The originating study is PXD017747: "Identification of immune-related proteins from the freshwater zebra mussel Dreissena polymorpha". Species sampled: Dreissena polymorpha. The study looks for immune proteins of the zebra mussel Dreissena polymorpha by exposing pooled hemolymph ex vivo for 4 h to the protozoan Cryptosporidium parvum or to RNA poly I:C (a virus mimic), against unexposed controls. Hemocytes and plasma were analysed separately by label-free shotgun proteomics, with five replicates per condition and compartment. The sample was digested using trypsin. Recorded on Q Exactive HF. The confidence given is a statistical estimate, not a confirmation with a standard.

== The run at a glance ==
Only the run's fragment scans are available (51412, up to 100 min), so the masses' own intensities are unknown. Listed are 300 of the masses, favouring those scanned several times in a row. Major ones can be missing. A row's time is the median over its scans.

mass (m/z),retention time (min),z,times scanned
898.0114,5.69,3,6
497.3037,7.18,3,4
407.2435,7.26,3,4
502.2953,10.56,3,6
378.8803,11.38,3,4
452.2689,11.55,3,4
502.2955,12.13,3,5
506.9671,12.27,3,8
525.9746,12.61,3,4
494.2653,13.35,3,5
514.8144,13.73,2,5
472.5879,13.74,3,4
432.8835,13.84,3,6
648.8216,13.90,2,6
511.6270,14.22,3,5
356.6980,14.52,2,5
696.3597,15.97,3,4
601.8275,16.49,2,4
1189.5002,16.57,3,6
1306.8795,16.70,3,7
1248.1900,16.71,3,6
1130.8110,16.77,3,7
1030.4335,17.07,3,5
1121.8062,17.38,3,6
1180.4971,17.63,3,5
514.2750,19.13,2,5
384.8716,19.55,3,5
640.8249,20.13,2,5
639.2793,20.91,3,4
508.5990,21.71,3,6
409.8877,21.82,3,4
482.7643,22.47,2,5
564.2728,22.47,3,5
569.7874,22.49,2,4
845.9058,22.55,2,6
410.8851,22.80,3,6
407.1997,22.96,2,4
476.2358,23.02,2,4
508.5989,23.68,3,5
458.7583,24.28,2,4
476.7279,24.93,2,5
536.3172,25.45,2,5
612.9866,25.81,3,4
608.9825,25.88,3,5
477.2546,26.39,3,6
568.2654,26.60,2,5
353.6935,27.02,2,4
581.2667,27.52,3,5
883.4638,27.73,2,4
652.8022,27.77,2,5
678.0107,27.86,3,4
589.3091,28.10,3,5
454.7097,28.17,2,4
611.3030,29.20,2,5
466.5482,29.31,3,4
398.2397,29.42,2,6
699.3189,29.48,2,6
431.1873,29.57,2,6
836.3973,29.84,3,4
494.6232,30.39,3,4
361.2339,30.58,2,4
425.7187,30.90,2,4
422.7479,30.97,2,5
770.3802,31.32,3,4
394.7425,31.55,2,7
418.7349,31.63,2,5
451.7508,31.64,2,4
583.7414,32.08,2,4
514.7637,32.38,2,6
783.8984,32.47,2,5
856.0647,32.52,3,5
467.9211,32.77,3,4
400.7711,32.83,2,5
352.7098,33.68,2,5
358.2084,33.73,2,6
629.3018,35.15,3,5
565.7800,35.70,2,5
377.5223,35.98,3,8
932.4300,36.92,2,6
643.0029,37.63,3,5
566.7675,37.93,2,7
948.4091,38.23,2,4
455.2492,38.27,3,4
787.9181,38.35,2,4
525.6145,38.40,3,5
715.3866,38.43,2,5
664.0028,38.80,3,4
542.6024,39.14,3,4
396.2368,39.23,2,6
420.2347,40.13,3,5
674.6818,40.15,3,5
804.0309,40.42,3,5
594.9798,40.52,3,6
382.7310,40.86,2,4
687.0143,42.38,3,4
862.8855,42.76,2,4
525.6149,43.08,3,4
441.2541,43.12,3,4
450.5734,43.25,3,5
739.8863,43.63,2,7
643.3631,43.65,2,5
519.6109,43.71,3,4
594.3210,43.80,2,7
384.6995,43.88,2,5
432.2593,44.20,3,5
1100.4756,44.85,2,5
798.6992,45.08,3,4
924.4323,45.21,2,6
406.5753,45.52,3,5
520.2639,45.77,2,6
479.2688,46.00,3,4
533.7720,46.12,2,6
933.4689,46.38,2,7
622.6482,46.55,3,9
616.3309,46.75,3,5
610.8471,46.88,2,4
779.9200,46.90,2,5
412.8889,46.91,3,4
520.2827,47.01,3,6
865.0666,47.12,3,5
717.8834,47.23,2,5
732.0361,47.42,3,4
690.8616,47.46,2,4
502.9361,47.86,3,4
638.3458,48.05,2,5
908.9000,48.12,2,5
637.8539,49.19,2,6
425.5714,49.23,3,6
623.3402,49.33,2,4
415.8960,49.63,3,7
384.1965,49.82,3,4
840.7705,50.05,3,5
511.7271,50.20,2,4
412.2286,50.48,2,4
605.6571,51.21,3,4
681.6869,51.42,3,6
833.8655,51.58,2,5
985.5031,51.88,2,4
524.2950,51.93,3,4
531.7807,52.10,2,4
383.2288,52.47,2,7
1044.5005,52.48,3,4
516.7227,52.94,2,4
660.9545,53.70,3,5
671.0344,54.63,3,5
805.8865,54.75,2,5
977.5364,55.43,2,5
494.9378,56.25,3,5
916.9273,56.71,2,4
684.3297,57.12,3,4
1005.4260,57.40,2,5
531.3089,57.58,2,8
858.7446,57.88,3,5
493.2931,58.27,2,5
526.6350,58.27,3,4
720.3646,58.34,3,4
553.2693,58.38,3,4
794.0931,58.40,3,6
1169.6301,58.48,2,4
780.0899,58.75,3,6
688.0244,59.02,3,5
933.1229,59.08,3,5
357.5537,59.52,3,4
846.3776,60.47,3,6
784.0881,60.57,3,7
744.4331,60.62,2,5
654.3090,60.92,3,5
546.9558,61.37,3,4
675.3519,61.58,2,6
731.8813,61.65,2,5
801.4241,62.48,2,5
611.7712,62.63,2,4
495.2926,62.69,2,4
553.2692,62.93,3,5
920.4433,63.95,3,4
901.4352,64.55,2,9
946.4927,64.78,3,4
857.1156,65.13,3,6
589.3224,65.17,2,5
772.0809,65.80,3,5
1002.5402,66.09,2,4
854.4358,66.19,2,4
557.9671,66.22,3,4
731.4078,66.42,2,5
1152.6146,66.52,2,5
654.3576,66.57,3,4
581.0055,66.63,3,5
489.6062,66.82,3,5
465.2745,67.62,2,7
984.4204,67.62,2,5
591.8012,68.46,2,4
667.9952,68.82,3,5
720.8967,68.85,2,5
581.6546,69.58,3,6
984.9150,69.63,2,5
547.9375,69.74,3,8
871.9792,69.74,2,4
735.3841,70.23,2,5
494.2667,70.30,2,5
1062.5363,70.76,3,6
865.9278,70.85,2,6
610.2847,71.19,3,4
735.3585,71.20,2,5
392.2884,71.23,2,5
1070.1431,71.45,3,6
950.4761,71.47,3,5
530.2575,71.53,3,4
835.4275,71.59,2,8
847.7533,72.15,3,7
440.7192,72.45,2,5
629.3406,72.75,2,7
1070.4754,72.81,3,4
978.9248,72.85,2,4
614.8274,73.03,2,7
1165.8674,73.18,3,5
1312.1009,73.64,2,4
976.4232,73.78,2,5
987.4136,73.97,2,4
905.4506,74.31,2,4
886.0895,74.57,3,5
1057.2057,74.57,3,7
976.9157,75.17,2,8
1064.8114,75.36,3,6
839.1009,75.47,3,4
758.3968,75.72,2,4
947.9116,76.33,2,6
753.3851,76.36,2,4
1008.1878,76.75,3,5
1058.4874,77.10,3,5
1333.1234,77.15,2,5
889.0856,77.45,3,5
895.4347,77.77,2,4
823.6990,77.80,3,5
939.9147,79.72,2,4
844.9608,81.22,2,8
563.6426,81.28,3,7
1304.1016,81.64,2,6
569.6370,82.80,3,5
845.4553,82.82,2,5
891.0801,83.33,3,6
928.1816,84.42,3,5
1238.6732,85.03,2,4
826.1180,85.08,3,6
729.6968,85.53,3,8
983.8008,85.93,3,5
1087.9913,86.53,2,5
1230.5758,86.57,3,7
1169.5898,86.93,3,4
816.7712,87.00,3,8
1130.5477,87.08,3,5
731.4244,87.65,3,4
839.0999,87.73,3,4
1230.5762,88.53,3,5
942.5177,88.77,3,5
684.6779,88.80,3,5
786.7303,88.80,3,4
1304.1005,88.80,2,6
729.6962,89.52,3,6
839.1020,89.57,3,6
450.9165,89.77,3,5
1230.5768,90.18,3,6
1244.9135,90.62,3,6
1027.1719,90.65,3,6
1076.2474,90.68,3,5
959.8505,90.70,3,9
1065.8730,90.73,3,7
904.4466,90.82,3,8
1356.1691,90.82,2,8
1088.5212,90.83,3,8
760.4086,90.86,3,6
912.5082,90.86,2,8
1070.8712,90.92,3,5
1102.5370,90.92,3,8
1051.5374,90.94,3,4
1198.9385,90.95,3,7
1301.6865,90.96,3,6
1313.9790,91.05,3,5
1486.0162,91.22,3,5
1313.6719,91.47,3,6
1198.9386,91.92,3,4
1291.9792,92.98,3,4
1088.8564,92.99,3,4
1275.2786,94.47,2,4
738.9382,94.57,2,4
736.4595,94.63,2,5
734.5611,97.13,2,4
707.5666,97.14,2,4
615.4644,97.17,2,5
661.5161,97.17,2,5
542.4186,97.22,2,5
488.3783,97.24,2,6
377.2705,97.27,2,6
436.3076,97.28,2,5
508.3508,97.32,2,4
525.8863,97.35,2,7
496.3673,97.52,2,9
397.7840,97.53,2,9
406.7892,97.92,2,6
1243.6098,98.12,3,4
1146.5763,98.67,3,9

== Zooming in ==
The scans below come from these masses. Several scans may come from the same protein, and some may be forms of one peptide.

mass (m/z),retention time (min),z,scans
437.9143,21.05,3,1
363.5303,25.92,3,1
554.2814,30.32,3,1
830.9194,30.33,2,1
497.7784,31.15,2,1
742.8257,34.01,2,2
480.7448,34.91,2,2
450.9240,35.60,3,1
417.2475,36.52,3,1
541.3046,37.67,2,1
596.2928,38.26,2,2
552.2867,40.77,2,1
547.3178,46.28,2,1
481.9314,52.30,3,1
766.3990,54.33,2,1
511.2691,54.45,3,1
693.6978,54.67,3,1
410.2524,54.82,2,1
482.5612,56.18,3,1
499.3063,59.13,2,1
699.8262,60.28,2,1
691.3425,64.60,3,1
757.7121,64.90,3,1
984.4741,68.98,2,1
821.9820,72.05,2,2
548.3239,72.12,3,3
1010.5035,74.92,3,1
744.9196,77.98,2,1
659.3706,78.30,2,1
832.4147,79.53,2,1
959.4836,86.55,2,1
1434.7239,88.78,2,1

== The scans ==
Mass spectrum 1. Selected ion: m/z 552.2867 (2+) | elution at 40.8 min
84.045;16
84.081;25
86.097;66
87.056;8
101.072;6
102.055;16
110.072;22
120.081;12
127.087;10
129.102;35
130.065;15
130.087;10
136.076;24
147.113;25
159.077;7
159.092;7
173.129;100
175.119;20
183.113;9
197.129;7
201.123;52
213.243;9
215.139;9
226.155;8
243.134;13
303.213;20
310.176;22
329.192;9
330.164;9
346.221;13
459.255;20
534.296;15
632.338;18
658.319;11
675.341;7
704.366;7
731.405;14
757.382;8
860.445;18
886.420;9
Identified fragments: y1 at 175.119, y2 at 346.221, y5 at 675.341, b2 at 201.123, b3 at 330.164, y2-NH3 at 329.192, y5-NH3 at 658.319, y6-NH3 at 757.382, y7-NH3 at 886.420, b2-H2O at 183.113, a2 at 173.129, LE-CO internal at 215.139, LE internal at 243.134, immonium E-H2O at 84.045, immonium L/I at 86.097, immonium E at 102.055
Candidate peptides:
1. SLEVDVDK[+43.0058]R 0.90

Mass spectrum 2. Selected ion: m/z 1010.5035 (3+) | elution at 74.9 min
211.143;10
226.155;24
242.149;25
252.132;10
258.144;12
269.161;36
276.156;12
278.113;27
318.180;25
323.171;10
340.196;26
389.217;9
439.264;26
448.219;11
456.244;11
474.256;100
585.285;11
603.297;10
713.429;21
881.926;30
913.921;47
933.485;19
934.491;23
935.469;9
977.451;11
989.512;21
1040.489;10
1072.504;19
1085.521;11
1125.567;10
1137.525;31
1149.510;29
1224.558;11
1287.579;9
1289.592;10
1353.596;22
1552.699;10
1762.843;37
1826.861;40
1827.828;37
Identified fragments: no assignments
Candidate peptides: no confident match

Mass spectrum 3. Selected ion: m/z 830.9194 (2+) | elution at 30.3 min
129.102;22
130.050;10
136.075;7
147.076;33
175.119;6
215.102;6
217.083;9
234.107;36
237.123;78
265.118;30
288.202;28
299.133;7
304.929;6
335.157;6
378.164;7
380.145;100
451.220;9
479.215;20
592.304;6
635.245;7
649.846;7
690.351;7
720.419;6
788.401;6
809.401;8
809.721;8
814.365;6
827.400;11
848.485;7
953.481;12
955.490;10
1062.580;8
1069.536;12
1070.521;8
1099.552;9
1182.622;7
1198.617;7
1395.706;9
Identified fragments: y1 at 147.076, y2 at 234.107, y3 at 335.157, y7 at 690.351, y8 at 827.400, y9 at 955.490, y10 at 1069.536, y11 at 1182.622, b2 at 265.118, b3 at 380.145, b4 at 479.215, b5 at 592.304, b9 at 1099.552, b10 at 1198.617, y1-NH3 at 130.050, y2-NH3 at 217.083, b8-H2O at 953.481, a2 at 237.123, a4 at 451.220, DV internal at 215.102, YDV internal at 378.164, immonium Y at 136.075
Candidate peptides:
1. TYDVINKHQVGATSQ 0.99

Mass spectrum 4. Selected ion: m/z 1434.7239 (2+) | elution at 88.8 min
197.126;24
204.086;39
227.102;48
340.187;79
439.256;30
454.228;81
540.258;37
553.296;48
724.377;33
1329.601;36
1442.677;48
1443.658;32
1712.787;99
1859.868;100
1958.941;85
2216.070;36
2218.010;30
Identified fragments: y4 at 540.258, y6 at 724.377, y11 at 1329.601, y12 at 1442.677, y15 at 1712.787, y16 at 1859.868, y17 at 1958.941, y20 at 2216.070, b5 at 553.296, PE internal at 227.102, PEL internal at 340.187, PELV internal at 439.256, NPEL internal at 454.228
Candidate peptides:
1. VNPELVGSLVFGNVIQTC[+57.0215]TDAIYMAR with an M+1 precursor 0.90

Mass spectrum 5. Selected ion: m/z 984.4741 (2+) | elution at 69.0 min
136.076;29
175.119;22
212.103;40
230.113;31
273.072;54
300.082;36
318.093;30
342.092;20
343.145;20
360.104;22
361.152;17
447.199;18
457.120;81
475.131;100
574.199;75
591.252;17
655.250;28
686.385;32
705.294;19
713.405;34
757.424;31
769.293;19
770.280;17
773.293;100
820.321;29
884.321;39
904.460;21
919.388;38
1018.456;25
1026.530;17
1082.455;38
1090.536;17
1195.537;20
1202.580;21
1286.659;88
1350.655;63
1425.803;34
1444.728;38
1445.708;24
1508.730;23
Identified fragments: y1 at 175.119, y6 at 686.385, y7 at 757.424, y8 at 904.460, y9 at 1090.536, y11 at 1350.655, y13 at 1508.730, b2 at 230.113, b3 at 361.152, y11-CH4SO at 1286.659, y13-CH4SO at 1444.728, b2-H2O at 212.103, b3-H2O at 343.145, immonium Y at 136.076
Candidate peptides:
1. QTMVGTPYWM[+15.9949]APEVVSR 0.99

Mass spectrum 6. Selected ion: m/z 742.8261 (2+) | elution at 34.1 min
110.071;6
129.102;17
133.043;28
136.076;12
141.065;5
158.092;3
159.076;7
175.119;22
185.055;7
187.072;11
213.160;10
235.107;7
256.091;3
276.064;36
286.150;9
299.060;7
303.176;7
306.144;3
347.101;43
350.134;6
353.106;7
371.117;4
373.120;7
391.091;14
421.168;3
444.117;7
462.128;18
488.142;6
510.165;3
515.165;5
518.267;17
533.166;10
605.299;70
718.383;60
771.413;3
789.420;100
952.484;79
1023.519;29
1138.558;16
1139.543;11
Identified fragments: y1 at 175.119, y2 at 303.176, y4 at 518.267, y5 at 605.299, y6 at 718.383, y7 at 789.420, y8 at 952.484, y9 at 1023.519, b2 at 187.072, b3 at 347.101, b4 at 462.128, b5 at 533.166, y1-NH3 at 158.092, y2-NH3 at 286.150, y7-H2O at 771.413, b4-H2O at 444.117, a2 at 159.076, AY internal at 235.107, DC[+57.0215] internal at 276.064, AYA internal at 306.144, DAY internal at 350.134, DC[+57.0215]D internal at 391.091, DAYA internal at 421.168, C[+57.0215]DAY internal at 510.165, immonium C(cam) at 133.043, immonium Y at 136.076
Candidate peptides:
1. ADC[+57.0215]DAYALSSQQR 0.99

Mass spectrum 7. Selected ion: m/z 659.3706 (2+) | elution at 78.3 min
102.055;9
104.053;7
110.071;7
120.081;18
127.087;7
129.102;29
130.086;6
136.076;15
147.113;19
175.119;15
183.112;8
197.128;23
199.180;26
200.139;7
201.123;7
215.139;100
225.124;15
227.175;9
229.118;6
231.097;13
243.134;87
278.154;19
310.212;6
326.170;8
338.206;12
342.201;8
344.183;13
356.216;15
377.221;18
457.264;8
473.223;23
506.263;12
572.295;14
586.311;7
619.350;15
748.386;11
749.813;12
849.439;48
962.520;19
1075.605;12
Identified fragments: y1 at 147.113, y2 at 278.154, y3 at 377.221, y4 at 506.263, y5 at 619.350, y6 at 748.386, y7 at 849.439, y8 at 962.520, y9 at 1075.605, b2 at 243.134, b3 at 356.216, y1-H2O at 129.102, y1-NH3 at 130.086, b2-H2O at 225.124, b3-H2O at 338.206, a1 at 102.055, a2 at 215.139, LL-CO internal at 199.180, EV-CO internal at 201.123, LL internal at 227.175, EV internal at 229.118, TE internal at 231.097, ITE-H2O internal at 326.170, IEV internal at 342.201, ITE internal at 344.183, LITE internal at 457.264, TEIE internal at 473.223, immonium M at 104.053
Candidate peptides:
1. ELLITEIEVMK 0.99

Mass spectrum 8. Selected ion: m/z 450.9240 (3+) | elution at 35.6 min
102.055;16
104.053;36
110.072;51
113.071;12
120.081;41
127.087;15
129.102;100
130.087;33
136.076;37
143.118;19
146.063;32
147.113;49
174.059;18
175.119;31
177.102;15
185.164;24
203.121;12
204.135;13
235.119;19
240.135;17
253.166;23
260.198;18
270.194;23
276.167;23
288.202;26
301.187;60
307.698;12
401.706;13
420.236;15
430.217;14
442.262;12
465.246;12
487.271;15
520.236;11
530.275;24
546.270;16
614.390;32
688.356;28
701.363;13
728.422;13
Identified fragments: y1 at 147.113, y2 at 204.135, y3 at 301.187, y5^2 at 276.167, b4 at 487.271, b6 at 701.363, y1-H2O at 129.102, y1-NH3 at 130.087, y4-H2O at 420.236, b2-NH3 at 240.135, b2-H2O^2 at 120.081, DVLH internal at 465.246, immonium M at 104.053, immonium H at 110.072
Candidate peptides:
1. KQMVVDVLHPGK 0.99

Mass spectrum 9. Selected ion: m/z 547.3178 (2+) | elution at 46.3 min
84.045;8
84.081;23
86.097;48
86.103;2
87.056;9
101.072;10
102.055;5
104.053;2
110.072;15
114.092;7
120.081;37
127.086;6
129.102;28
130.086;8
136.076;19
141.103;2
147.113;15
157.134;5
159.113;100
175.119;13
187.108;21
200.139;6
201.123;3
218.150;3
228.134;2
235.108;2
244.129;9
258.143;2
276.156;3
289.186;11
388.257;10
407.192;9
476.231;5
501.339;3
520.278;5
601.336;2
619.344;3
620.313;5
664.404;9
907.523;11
Identified fragments: y1 at 147.113, y2 at 218.150, y3 at 289.186, y4 at 388.257, y5 at 501.339, y6 at 664.404, y9 at 907.523, b2 at 187.108, y1-H2O at 129.102, y1-NH3 at 130.086, y2-H2O at 200.139, y2-NH3 at 201.123, a2 at 159.113, VSG internal at 244.129, SGVY internal at 407.192, immonium K-NH3 at 84.081, immonium L/I at 86.097, immonium Y at 136.076
Candidate peptides:
1. SVSGVYIVAAK 0.99

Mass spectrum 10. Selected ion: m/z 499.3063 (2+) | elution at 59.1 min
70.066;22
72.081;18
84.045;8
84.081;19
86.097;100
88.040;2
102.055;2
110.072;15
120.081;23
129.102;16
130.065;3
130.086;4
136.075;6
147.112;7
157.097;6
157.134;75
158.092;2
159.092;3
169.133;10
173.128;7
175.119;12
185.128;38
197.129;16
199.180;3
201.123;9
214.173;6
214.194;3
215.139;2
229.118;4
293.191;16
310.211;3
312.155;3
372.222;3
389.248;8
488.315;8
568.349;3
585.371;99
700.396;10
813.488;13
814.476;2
Identified fragments: y1 at 175.119, y3 at 389.248, y4 at 488.315, y5 at 585.371, y5^2 at 293.191, y6 at 700.396, y7 at 813.488, b2 at 185.128, y1-NH3 at 158.092, y3-NH3 at 372.222, y5-NH3 at 568.349, a2 at 157.134, PV-CO internal at 169.133, PV internal at 197.129, LD-CO internal at 201.123, IT internal at 215.139, LD internal at 229.118, PVI internal at 310.211, DPV internal at 312.155, immonium P at 70.066, immonium V at 72.081, immonium L/I at 86.097, immonium D at 88.040
Candidate peptides:
1. ALLDPVITR 0.99

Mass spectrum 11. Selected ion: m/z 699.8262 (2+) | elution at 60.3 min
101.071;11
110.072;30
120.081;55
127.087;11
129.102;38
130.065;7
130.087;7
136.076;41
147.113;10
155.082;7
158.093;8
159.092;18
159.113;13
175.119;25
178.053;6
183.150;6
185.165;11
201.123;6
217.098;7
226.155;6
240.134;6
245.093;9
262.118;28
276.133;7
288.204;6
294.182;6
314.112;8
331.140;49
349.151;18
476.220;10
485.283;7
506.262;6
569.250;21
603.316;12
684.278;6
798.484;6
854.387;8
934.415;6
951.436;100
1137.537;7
Identified fragments: y1 at 175.119, y4 at 569.250, y5 at 684.278, y7 at 854.387, y8 at 951.436, y8^2 at 476.220, y10 at 1137.537, b2 at 262.118, b3 at 349.151, y1-NH3 at 158.093, y8-NH3 at 934.415, b2-NH3 at 245.093, b3-H2O at 331.140, PG-CO internal at 127.087, PG internal at 155.082, immonium F at 120.081
Candidate peptides:
1. FNSVPGIDC[+57.0215]SFR 0.99

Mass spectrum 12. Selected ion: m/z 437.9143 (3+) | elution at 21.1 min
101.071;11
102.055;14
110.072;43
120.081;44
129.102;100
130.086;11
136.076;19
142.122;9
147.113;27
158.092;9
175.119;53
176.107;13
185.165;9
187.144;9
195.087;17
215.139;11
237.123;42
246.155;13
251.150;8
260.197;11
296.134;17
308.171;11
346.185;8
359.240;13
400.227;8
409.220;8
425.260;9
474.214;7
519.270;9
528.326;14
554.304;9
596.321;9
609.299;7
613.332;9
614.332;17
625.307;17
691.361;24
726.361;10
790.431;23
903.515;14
Identified fragments: y1 at 175.119, y3 at 425.260, y4 at 554.304, y5 at 691.361, y5^2 at 346.185, y6 at 790.431, y7 at 903.515, b2 at 215.139, b4 at 409.220, y1-NH3 at 158.092, a2 at 187.144, TGH internal at 296.134, GHL internal at 308.171, immonium E at 102.055, immonium H at 110.072
Candidate peptides:
1. ITGHLVHELHR 0.99

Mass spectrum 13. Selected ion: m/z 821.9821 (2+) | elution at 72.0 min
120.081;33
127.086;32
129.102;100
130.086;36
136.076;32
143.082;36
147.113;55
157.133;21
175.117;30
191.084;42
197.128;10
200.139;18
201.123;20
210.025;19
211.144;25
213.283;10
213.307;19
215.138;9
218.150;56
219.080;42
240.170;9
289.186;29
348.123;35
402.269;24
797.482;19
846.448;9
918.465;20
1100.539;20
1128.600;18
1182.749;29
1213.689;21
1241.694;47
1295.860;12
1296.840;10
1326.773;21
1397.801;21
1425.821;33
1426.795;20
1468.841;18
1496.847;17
Identified fragments: y1 at 147.113, y2 at 218.150, y3 at 289.186, y4 at 402.269, y11 at 1182.749, y12 at 1295.860, b2 at 219.080, b3 at 348.123, b8 at 918.465, b10 at 1128.600, b11 at 1241.694, b13 at 1425.821, b14 at 1496.847, y1-H2O at 129.102, y1-NH3 at 130.086, y2-H2O at 200.139, y2-NH3 at 201.123, a2 at 191.084, a11 at 1213.689, AA internal at 143.082, TL-H2O internal at 197.128, PL internal at 211.144, TL internal at 215.138
Candidate peptides:
1. SMELSTLRPLILAAK 0.99

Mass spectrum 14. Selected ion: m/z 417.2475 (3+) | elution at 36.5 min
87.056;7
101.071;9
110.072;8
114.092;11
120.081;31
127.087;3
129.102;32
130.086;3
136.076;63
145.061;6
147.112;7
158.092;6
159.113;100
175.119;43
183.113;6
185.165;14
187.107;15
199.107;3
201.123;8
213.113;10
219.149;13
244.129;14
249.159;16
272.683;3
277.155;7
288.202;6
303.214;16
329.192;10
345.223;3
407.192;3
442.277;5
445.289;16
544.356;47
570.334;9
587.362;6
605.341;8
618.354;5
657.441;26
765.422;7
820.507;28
Relative to scan 9, this peptide measures about 156.10 Da heavier. The peaks in common include that scan's b2. Shifted by that mass: that scan's y1 to 303.214 (y2 here), y3 to 445.289 (y4 here), y4 to 544.356 (y5 here), y5 to 657.441 (y6 here), y6 to 820.507 (y7 here).
Identified fragments: y1 at 175.119, y2 at 303.214, y4 at 445.289, y5 at 544.356, y5^2 at 272.683, y6 at 657.441, y7 at 820.507, b2 at 187.107, y1-NH3 at 158.092, a2 at 159.113, SG internal at 145.061, VSG internal at 244.129, YI-CO internal at 249.159, YI internal at 277.155, SGVY internal at 407.192, immonium Y at 136.076
Candidate peptides:
1. SVSGVYIVAAKR 0.99

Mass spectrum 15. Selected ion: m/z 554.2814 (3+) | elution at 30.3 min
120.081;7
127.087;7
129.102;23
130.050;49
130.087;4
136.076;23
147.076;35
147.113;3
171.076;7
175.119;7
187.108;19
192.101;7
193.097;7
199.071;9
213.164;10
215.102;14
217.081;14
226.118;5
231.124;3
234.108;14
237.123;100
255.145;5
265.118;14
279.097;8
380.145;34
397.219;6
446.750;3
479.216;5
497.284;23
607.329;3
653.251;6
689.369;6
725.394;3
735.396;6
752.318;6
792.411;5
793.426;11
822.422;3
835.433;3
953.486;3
The same neutral mass as scan 3, at another charge and at about the same time. The peaks in common include scan 3's b2, b3, b4, y1 and y2.
Identified fragments: y1 at 147.076, y2 at 234.108, b2 at 265.118, b3 at 380.145, b4 at 479.216, y1-NH3 at 130.050, y2-NH3 at 217.081, b8-H2O at 953.486, a2 at 237.123, DV-CO internal at 187.108, DV internal at 215.102, YD internal at 279.097, immonium Y at 136.076
Candidate peptides:
1. TYDVINKHQVGATSQ 0.90

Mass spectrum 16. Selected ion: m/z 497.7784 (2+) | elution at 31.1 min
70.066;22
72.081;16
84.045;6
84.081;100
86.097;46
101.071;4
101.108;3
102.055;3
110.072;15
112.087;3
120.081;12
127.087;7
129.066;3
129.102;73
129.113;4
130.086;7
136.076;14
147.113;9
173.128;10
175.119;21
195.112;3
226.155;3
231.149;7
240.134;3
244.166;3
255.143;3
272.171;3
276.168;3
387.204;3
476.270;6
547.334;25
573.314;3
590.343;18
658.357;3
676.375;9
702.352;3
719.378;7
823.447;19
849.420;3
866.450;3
Identified fragments: y1 at 175.119, y4 at 590.343, y5 at 719.378, y6 at 866.450, b2 at 276.168, y3-NH3 at 476.270, y4-NH3 at 573.314, y5-NH3 at 702.352, y6-NH3 at 849.420, b3-H2O at 387.204, a1 at 101.108, immonium P at 70.066, immonium E-H2O at 84.045, immonium K-NH3 at 84.081, immonium E at 102.055, immonium R-NH3 at 112.087, immonium F at 120.081, immonium R at 129.113
Candidate peptides:
1. KFEPK[+43.0058]FR 0.85

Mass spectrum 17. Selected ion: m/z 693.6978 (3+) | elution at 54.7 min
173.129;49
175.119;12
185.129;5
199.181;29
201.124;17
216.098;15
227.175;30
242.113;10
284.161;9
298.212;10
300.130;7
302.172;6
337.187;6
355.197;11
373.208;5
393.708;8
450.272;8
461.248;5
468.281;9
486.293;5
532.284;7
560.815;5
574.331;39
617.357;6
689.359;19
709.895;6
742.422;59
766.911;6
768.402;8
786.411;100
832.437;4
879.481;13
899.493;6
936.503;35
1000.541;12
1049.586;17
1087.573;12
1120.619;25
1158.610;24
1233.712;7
Identified fragments: y1 at 175.119, y5 at 461.248, y6 at 532.284, y8 at 742.422, y9 at 879.481, y10 at 936.503, y11 at 1049.586, y12 at 1120.619, y12^2 at 560.815, y13 at 1233.712, y13^2 at 617.357, y16^2 at 709.895, y18^2 at 832.437, b2 at 201.124, b3 at 302.172, b3-H2O at 284.161, a2 at 173.129, AI internal at 185.129, TN internal at 216.098, IAL internal at 298.212, NGGA internal at 300.130
Candidate peptides:
1. SITNMNGGAIALGHPLAASGAR 0.99

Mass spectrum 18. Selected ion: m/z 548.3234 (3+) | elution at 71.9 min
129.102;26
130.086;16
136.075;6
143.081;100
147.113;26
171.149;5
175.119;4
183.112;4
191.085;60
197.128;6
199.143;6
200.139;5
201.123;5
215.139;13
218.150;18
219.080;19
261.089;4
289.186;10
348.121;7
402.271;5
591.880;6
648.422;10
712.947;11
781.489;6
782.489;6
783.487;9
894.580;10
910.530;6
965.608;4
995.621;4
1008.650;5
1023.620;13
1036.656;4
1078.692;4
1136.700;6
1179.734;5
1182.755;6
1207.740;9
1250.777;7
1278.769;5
The same neutral mass as scan 13, at another charge and at about the same time. Recurring here: that scan's b2, b3, y1, y2, y3, y4 and y11.
Identified fragments: y1 at 147.113, y2 at 218.150, y3 at 289.186, y4 at 402.271, y11 at 1182.755, y11^2 at 591.880, y12^2 at 648.422, y13^2 at 712.947, b2 at 219.080, b3 at 348.121, y1-H2O at 129.102, y1-NH3 at 130.086, y2-H2O at 200.139, y2-NH3 at 201.123, y10-NH3 at 1078.692, a2 at 191.085, AA internal at 143.081, TL-H2O internal at 197.128, TL internal at 215.139, ME internal at 261.089
Candidate peptides:
1. SMELSTLRPLILAAK 0.99

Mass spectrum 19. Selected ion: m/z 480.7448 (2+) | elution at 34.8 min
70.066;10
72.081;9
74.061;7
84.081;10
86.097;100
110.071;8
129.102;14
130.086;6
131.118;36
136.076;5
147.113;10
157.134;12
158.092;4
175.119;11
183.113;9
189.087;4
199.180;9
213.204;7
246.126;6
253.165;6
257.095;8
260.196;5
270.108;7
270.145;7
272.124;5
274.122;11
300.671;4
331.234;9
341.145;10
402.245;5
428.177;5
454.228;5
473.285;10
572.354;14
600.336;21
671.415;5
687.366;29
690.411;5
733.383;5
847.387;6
Identified fragments: y1 at 147.113, y2 at 260.196, y3 at 331.234, y6 at 600.336, y6^2 at 300.671, y7 at 687.366, b2 at 274.122, y1-H2O at 129.102, y1-NH3 at 130.086, a2 at 246.126, PGD internal at 270.108, PGDA internal at 341.145, PGDAL internal at 454.228, immonium P at 70.066, immonium K-NH3 at 84.081, immonium L/I at 86.097
Candidate peptides:
1. LC[+57.0215]SPGDALK 0.99

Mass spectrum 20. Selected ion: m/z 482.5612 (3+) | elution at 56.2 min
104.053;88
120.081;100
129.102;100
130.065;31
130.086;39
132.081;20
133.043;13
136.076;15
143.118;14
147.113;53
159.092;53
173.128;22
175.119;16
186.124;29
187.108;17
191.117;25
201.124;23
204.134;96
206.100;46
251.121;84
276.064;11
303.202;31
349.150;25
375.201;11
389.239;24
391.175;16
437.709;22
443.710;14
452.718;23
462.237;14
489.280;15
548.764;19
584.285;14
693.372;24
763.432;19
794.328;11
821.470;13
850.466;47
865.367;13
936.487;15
Identified fragments: y1 at 147.113, y2 at 204.134, y3 at 303.202, y4 at 489.280, y6 at 693.372, y7 at 821.470, y8 at 936.487, y9^2 at 548.764, y10^2 at 584.285, y1-H2O at 129.102, y1-NH3 at 130.086, y2-H2O at 186.124, y2-NH3 at 187.108, a2 at 251.121, C[+57.0215]D internal at 276.064, GFW internal at 391.175, immonium M at 104.053, immonium F at 120.081, immonium C(cam) at 133.043, immonium W at 159.092
Candidate peptides:
1. MFAC[+57.0215]DKGFWVGK 0.99

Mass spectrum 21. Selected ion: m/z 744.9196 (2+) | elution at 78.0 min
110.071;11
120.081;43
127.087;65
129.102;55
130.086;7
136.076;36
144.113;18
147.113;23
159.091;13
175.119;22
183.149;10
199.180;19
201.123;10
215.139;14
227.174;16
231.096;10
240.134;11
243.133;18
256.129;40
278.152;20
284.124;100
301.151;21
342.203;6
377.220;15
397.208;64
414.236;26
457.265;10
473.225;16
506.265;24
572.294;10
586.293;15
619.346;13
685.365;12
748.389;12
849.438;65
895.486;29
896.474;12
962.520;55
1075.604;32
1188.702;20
Relative to scan 7, the neutral mass is about 171.10 Da heavier. Recurring here: that scan's y2, y3, y4, y5, y6, y7, y8 and y9. Moved by the same mass: that scan's b2 to 414.236 (b3 here).
Identified fragments: y1 at 147.113, y2 at 278.152, y3 at 377.220, y4 at 506.265, y5 at 619.346, y6 at 748.389, y7 at 849.438, y8 at 962.520, y9 at 1075.604, b2 at 301.151, b3 at 414.236, y1-H2O at 129.102, y1-NH3 at 130.086, b2-NH3 at 284.124, b3-NH3 at 397.208, a1 at 144.113, LL-CO internal at 199.180, IT internal at 215.139, LL internal at 227.174, TE internal at 231.096, EL internal at 243.133, IEV internal at 342.203, LITE internal at 457.265, TEIE internal at 473.225
Candidate peptides:
1. K[+43.0058]ELLITEIEVMK 0.90

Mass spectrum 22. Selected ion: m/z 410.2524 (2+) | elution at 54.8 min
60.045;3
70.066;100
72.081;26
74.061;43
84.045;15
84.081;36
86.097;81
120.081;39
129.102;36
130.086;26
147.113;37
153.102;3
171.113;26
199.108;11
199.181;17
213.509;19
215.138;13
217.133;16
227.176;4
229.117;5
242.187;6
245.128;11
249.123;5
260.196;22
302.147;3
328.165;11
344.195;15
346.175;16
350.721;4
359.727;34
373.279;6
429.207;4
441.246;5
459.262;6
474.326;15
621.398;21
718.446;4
Identified fragments: y1 at 147.113, y2 at 260.196, y3 at 373.279, y4 at 474.326, y5 at 621.398, y6 at 718.446, y6^2 at 359.727, b2 at 199.108, b3 at 346.175, y1-H2O at 129.102, y1-NH3 at 130.086, y2-H2O at 242.187, y6-H2O^2 at 350.721, b3-H2O at 328.165, b4-H2O at 429.207, a1 at 74.061, a2 at 171.113, IL-CO internal at 199.181, TI internal at 215.138, PF-CO internal at 217.133, IL internal at 227.176, PF internal at 245.128, FT internal at 249.123, immonium P at 70.066, immonium K-NH3 at 84.081, immonium L/I at 86.097, immonium F at 120.081
Candidate peptides:
1. TPFTILK 0.99

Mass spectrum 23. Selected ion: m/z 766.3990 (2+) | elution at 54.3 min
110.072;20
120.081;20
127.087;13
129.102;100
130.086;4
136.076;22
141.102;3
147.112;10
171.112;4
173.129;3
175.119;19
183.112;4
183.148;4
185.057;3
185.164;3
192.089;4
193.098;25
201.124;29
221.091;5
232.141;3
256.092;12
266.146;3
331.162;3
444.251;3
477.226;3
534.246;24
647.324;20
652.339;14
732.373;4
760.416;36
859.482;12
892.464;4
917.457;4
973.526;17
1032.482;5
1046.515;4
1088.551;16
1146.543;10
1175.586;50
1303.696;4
Identified fragments: y1 at 175.119, y2 at 232.141, y4 at 477.226, y5 at 534.246, y6 at 647.324, y7 at 760.416, y8 at 859.482, y9 at 973.526, y10 at 1088.551, y11 at 1175.586, y12 at 1303.696, y12^2 at 652.339, b4 at 444.251, a2 at 201.124, LG internal at 171.112, KSD internal at 331.162
Candidate peptides:
1. DIKSDNVLLGMNGR 0.99

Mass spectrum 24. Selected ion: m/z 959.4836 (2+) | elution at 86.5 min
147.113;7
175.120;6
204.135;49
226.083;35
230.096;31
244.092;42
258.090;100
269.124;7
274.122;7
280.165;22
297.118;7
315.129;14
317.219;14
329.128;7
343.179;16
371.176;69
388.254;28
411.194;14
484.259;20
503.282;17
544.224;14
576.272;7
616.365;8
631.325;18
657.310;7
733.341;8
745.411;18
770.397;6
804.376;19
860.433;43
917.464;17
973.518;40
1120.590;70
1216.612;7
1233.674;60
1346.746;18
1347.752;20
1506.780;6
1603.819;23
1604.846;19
Identified fragments: y1 at 147.113, y2 at 204.135, y3 at 317.219, y4 at 388.254, y5 at 503.282, y6 at 616.365, y7 at 745.411, y8 at 860.433, y9 at 973.518, y10 at 1120.590, y11 at 1233.674, y12 at 1346.746, y13 at 1506.780, y14 at 1603.819, b2 at 244.092, b3 at 315.129, b2-H2O at 226.083, b3-H2O at 297.118, PC[+57.0215]-CO internal at 230.096, PC[+57.0215] internal at 258.090, C[+57.0215]I internal at 274.122, APC[+57.0215] internal at 329.128, PC[+57.0215]I internal at 371.176, PC[+57.0215]IL internal at 484.259, PC[+57.0215]ILF internal at 631.325, y12 13C at 1347.752
Candidate peptides:
1. ENAPC[+57.0215]ILFIDELDAIGK 0.99

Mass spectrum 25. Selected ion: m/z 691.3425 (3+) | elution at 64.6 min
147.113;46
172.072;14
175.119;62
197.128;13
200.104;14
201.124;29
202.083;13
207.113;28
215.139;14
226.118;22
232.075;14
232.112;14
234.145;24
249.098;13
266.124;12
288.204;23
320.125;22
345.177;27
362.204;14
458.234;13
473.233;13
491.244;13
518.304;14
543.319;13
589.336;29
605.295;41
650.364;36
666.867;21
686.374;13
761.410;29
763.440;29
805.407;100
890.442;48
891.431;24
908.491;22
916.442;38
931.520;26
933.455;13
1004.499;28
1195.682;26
Identified fragments: y1 at 147.113, y2 at 234.145, y3 at 362.204, y4 at 491.244, y5 at 605.295, y7 at 805.407, y8 at 933.455, y9 at 1004.499, b7 at 761.410, b8 at 908.491, y3-NH3 at 345.177, y4-H2O at 473.233, y8-NH3 at 916.442, y8-H2O^2 at 458.234, LT-H2O internal at 197.128, AQ internal at 200.104, LS internal at 201.124, SN internal at 202.083, LT internal at 215.139, C[+57.0215]A internal at 232.075, DFG internal at 320.125
Candidate peptides:
1. VKLTDFGFC[+57.0215]AQLSNEQSK 0.98

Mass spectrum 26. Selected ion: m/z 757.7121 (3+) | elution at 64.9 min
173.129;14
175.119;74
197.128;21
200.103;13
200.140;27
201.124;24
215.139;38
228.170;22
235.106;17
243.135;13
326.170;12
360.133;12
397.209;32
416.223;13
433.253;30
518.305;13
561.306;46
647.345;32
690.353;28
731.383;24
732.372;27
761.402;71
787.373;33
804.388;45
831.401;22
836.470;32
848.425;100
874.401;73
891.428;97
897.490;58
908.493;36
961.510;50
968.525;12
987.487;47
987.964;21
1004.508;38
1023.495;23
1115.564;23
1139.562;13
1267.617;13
Compared with scan 25, this peptide measures about 199.11 Da heavier. Shared peaks include that scan's b8. Shifted by that mass: scan 25's y2 to 433.253 (y3 here), y3 to 561.306 (y4 here), y4 to 690.353 (y5 here), y5 to 804.388 (y6 here), y7 to 1004.508 (y8 here).
Identified fragments: y1 at 175.119, y3 at 433.253, y4 at 561.306, y5 at 690.353, y6 at 804.388, y7 at 891.428, y8 at 1004.508, b2 at 228.170, b8 at 908.493, b10 at 1139.562, b11 at 1267.617, y3-NH3 at 416.223, y6-NH3 at 787.373, y7-NH3 at 874.401, y8-NH3 at 987.487, y9-NH3 at 1115.564, LS-CO internal at 173.129, LT-H2O internal at 197.128, AQ internal at 200.103, LS internal at 201.124, LT internal at 215.139, C[+57.0215]AQ internal at 360.133
Candidate peptides:
1. VKLTDFGFC[+57.0215]AQLSNEQSK[+43.0058]R 0.90

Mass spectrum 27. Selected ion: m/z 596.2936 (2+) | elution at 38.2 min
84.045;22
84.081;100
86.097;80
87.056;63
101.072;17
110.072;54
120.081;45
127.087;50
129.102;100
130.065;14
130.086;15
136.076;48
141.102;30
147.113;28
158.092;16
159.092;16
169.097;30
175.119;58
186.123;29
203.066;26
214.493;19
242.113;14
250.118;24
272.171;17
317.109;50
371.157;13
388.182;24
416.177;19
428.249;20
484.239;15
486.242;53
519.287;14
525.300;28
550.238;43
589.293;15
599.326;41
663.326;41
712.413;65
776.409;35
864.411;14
Identified fragments: y1 at 175.119, y5 at 550.238, y6 at 663.326, y7 at 776.409, b2 at 203.066, b3 at 317.109, b4 at 416.177, y1-NH3 at 158.092, y5-CH4SO at 486.242, y6-CH4SO at 599.326, y7-CH4SO at 712.413, a4 at 388.182, immonium L/I at 86.097, immonium N at 87.056
Candidate peptides:
1. SDNVLLGM[+15.9949]NGR 0.99

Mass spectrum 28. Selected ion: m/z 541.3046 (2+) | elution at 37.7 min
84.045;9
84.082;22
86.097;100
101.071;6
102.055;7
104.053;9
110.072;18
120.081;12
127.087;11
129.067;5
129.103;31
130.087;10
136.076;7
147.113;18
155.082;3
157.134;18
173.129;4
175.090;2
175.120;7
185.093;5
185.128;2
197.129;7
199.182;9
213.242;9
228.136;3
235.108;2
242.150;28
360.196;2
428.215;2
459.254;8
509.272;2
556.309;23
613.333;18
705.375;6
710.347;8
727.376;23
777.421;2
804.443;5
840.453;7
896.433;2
Identified fragments: y1 at 147.113, y5 at 459.254, y6 at 556.309, y7 at 613.333, y8 at 727.376, y9 at 840.453, b2 at 129.067, b3 at 242.150, b9 at 777.421, y1-H2O at 129.103, y1-NH3 at 130.087, y8-NH3 at 710.347, b6-NH3 at 509.272, a2 at 101.071, GP-CO internal at 127.087, GP internal at 155.082, AL-CO internal at 157.134, AL internal at 185.128, LN internal at 228.136, immonium K-NH3 at 84.082, immonium L/I at 86.097
Candidate peptides:
1. GALLNGPPGTGK 0.99

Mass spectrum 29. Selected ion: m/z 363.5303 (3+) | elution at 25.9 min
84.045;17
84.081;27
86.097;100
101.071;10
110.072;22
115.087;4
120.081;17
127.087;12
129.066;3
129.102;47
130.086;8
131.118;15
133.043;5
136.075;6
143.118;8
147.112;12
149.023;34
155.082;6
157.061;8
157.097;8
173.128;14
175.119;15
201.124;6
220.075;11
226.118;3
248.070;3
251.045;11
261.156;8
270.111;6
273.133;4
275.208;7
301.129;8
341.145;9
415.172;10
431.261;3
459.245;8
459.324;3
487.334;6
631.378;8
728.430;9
Relative to scan 19, this peptide measures about 128.09 Da heavier. The peaks in common include scan 19's y1. Moved by the same mass: that scan's y3 to 459.324 (y4 here), y6 to 728.430 (y7 here).
Identified fragments: y1 at 147.112, y2 at 275.208, y4 at 459.324, y6 at 631.378, y7 at 728.430, y1-H2O at 129.102, y1-NH3 at 130.086, PGD internal at 270.111, PGDA internal at 341.145, immonium K-NH3 at 84.081, immonium L/I at 86.097, immonium C(cam) at 133.043
Candidate peptides:
1. LC[+57.0215]SPGDALKK 0.98

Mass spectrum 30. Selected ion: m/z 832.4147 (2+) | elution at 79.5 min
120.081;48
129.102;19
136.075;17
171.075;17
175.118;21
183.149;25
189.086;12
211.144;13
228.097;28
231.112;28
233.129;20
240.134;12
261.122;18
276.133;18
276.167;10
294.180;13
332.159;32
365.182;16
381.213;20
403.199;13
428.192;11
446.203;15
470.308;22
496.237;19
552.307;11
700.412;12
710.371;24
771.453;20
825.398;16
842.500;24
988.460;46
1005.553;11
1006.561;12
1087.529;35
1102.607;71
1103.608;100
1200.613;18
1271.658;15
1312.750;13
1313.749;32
Identified fragments: y3 at 381.213, y4 at 496.237, y6 at 710.371, y7 at 825.398, y8 at 988.460, y9 at 1087.529, y10 at 1200.613, y11 at 1271.658, b2 at 189.086, y1-H2O at 129.102, b2-H2O at 171.075, b3-H2O at 228.097, b5-H2O at 446.203, GFA internal at 276.133, immonium F at 120.081, immonium Y at 136.075
Candidate peptides:
1. STGFALVYDTLDYAK 0.99

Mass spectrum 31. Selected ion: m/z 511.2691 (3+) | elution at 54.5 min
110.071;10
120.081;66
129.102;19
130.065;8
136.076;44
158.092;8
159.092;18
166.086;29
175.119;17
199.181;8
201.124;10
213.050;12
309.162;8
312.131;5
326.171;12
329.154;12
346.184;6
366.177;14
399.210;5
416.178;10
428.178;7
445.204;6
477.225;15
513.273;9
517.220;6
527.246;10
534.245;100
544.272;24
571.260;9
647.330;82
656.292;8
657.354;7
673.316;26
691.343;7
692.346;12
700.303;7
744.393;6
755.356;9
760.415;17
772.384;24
The same neutral mass as scan 23, at another charge and at about the same time. The peaks in common include that scan's y1, y4, y5, y6 and y7.
Identified fragments: y1 at 175.119, y3 at 346.184, y4 at 477.225, y5 at 534.245, y6 at 647.330, y7 at 760.415, b6 at 673.316, b7 at 772.384, y1-NH3 at 158.092, y3-NH3 at 329.154, y5-NH3 at 517.220, b6-NH3 at 656.292, b7-NH3 at 755.356, a2 at 201.124, a7 at 744.393, SDNV internal at 416.178, KSDN internal at 445.204
Candidate peptides:
1. DIKSDNVLLGMNGR 0.99

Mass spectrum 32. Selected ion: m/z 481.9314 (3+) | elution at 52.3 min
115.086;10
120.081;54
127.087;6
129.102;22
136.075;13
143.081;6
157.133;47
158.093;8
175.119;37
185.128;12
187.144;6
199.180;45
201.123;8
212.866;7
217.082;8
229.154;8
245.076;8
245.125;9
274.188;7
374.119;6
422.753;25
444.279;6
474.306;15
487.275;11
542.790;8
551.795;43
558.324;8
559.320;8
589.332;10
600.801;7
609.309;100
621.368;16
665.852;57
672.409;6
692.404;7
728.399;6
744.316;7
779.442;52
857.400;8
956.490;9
Identified fragments: y1 at 175.119, y4 at 474.306, y5 at 589.332, y7^2 at 422.753, y8^2 at 487.275, y9^2 at 551.795, y10^2 at 609.309, y11^2 at 665.852, y1-NH3 at 158.093, y2-NH3 at 245.125, y6-NH3 at 728.399, y9-H2O^2 at 542.790, y10-NH3^2 at 600.801, a2 at 199.180, DE-CO internal at 217.082, DE internal at 245.076, DEE internal at 374.119
Candidate peptides:
1. IIDEEVRDIVSR 0.99

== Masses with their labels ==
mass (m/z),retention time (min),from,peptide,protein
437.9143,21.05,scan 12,ITGHLVHELHR,Mitochondrial 3-ketoacyl-coa thiolase (A0A9D4N0A8)
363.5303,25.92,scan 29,LC[+57.0215]SPGDALKK,non-specific serine/threonine protein kinase (A0A9D4MPZ4)
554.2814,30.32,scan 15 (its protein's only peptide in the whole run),TYDVINKHQVGATSQ,Uncharacterized protein (A0A9D3YQJ7) (rests on one peptide)
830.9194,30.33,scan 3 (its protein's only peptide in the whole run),TYDVINKHQVGATSQ,Uncharacterized protein (A0A9D3YQJ7) (rests on one peptide)
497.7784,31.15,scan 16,KFEPK[+43.0058]FR,40S ribosomal protein S24 (A0A9D4RCD6)
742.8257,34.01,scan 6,ADC[+57.0215]DAYALSSQQR,Mitochondrial 3-ketoacyl-coa thiolase (A0A9D4N0A8)
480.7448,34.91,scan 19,LC[+57.0215]SPGDALK,non-specific serine/threonine protein kinase (A0A9D4MPZ4)
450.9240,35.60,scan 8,KQMVVDVLHPGK,40S ribosomal protein S24 (A0A9D4RCD6)
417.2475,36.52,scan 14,SVSGVYIVAAKR,Mitochondrial 3-ketoacyl-coa thiolase (A0A9D4N0A8)
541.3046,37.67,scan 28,GALLNGPPGTGK,AAA+ ATPase domain-containing protein (A0A9D4DVQ0)
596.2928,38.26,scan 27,SDNVLLGM[+15.9949]NGR,non-specific serine/threonine protein kinase (A0A9D4MPZ4)
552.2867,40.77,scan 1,SLEVDVDK[+43.0058]R,non-specific serine/threonine protein kinase (A0A9D4MPZ4)
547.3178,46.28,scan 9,SVSGVYIVAAK,Mitochondrial 3-ketoacyl-coa thiolase (A0A9D4N0A8)
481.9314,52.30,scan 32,IIDEEVRDIVSR,AAA+ ATPase domain-containing protein (A0A9D4DVQ0)
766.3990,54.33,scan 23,DIKSDNVLLGMNGR,non-specific serine/threonine protein kinase (A0A9D4MPZ4)
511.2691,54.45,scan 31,DIKSDNVLLGMNGR,non-specific serine/threonine protein kinase (A0A9D4MPZ4)
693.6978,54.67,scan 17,SITNMNGGAIALGHPLAASGAR,Mitochondrial 3-ketoacyl-coa thiolase (A0A9D4N0A8)
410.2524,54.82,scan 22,TPFTILK,VWFD domain-containing protein (A0A9D3YFR2)
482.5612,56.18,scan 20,MFAC[+57.0215]DKGFWVGK,Uncharacterized protein (A0A9D4FJQ2)
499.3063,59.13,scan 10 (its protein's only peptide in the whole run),ALLDPVITR,Phosphorylase b kinase regulatory subunit (A0A9D3YQL0) (rests on one peptide)
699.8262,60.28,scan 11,FNSVPGIDC[+57.0215]SFR,VWFD domain-containing protein (A0A9D3YFR2)
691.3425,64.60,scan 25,VKLTDFGFC[+57.0215]AQLSNEQSK,non-specific serine/threonine protein kinase (A0A9D4MPZ4)
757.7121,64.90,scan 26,VKLTDFGFC[+57.0215]AQLSNEQSK[+43.0058]R,non-specific serine/threonine protein kinase (A0A9D4MPZ4)
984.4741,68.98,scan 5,QTMVGTPYWM[+15.9949]APEVVSR,non-specific serine/threonine protein kinase (A0A9D4MPZ4)
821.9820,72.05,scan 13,SMELSTLRPLILAAK,non-specific serine/threonine protein kinase (A0A9D4MPZ4)
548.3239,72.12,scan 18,SMELSTLRPLILAAK,non-specific serine/threonine protein kinase (A0A9D4MPZ4)
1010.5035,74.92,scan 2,unknown,-
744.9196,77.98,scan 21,K[+43.0058]ELLITEIEVMK,non-specific serine/threonine protein kinase (A0A9D4MPZ4)
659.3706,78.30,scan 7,ELLITEIEVMK,non-specific serine/threonine protein kinase (A0A9D4MPZ4)
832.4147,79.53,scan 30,STGFALVYDTLDYAK,40S ribosomal protein S24 (A0A9D4RCD6)
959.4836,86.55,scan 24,ENAPC[+57.0215]ILFIDELDAIGK,AAA+ ATPase domain-containing protein (A0A9D4DVQ0)
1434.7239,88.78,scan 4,VNPELVGSLVFGNVIQTC[+57.0215]TDAIYMAR with an M+1 precursor,Mitochondrial 3-ketoacyl-coa thiolase (A0A9D4N0A8)

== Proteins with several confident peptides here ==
- Scans 1, 5, 7, 13, 18, 19, 21, 23, 25, 26, 27, 29 and 31: 11 peptides of non-specific serine/threonine protein kinase (DPMN_004239, A0A9D4MPZ4). These scans cover residues 200-209, 250-261, 332-381, 444-452 and 467-481 of its 486 residues.
- Scans 4, 6, 9, 12, 14 and 17: 6 peptides of Mitochondrial 3-ketoacyl-coa thiolase (DPMN_008950, A0A9D4N0A8). These scans cover residues 6-17, 49-74, 180-192 and 342-374 of its 399 residues.
- Scans 8, 16 and 30: 3 peptides of 40S ribosomal protein S24 (DPMN_024520, A0A9D4RCD6). These scans cover residues 22-33 and 70-91 of its 135 residues.
- Scans 11 and 22: 2 peptides of VWFD domain-containing protein (DPMN_085264, A0A9D3YFR2). These scans cover residues 1065-1076 and 2406-2412 of its 3303 residues.
- Scans 24, 28 and 32: 3 peptides of AAA+ ATPase domain-containing protein (DPMN_169694, A0A9D4DVQ0). These scans cover residues 339-350, 394-410 and 692-703 of its 799 residues.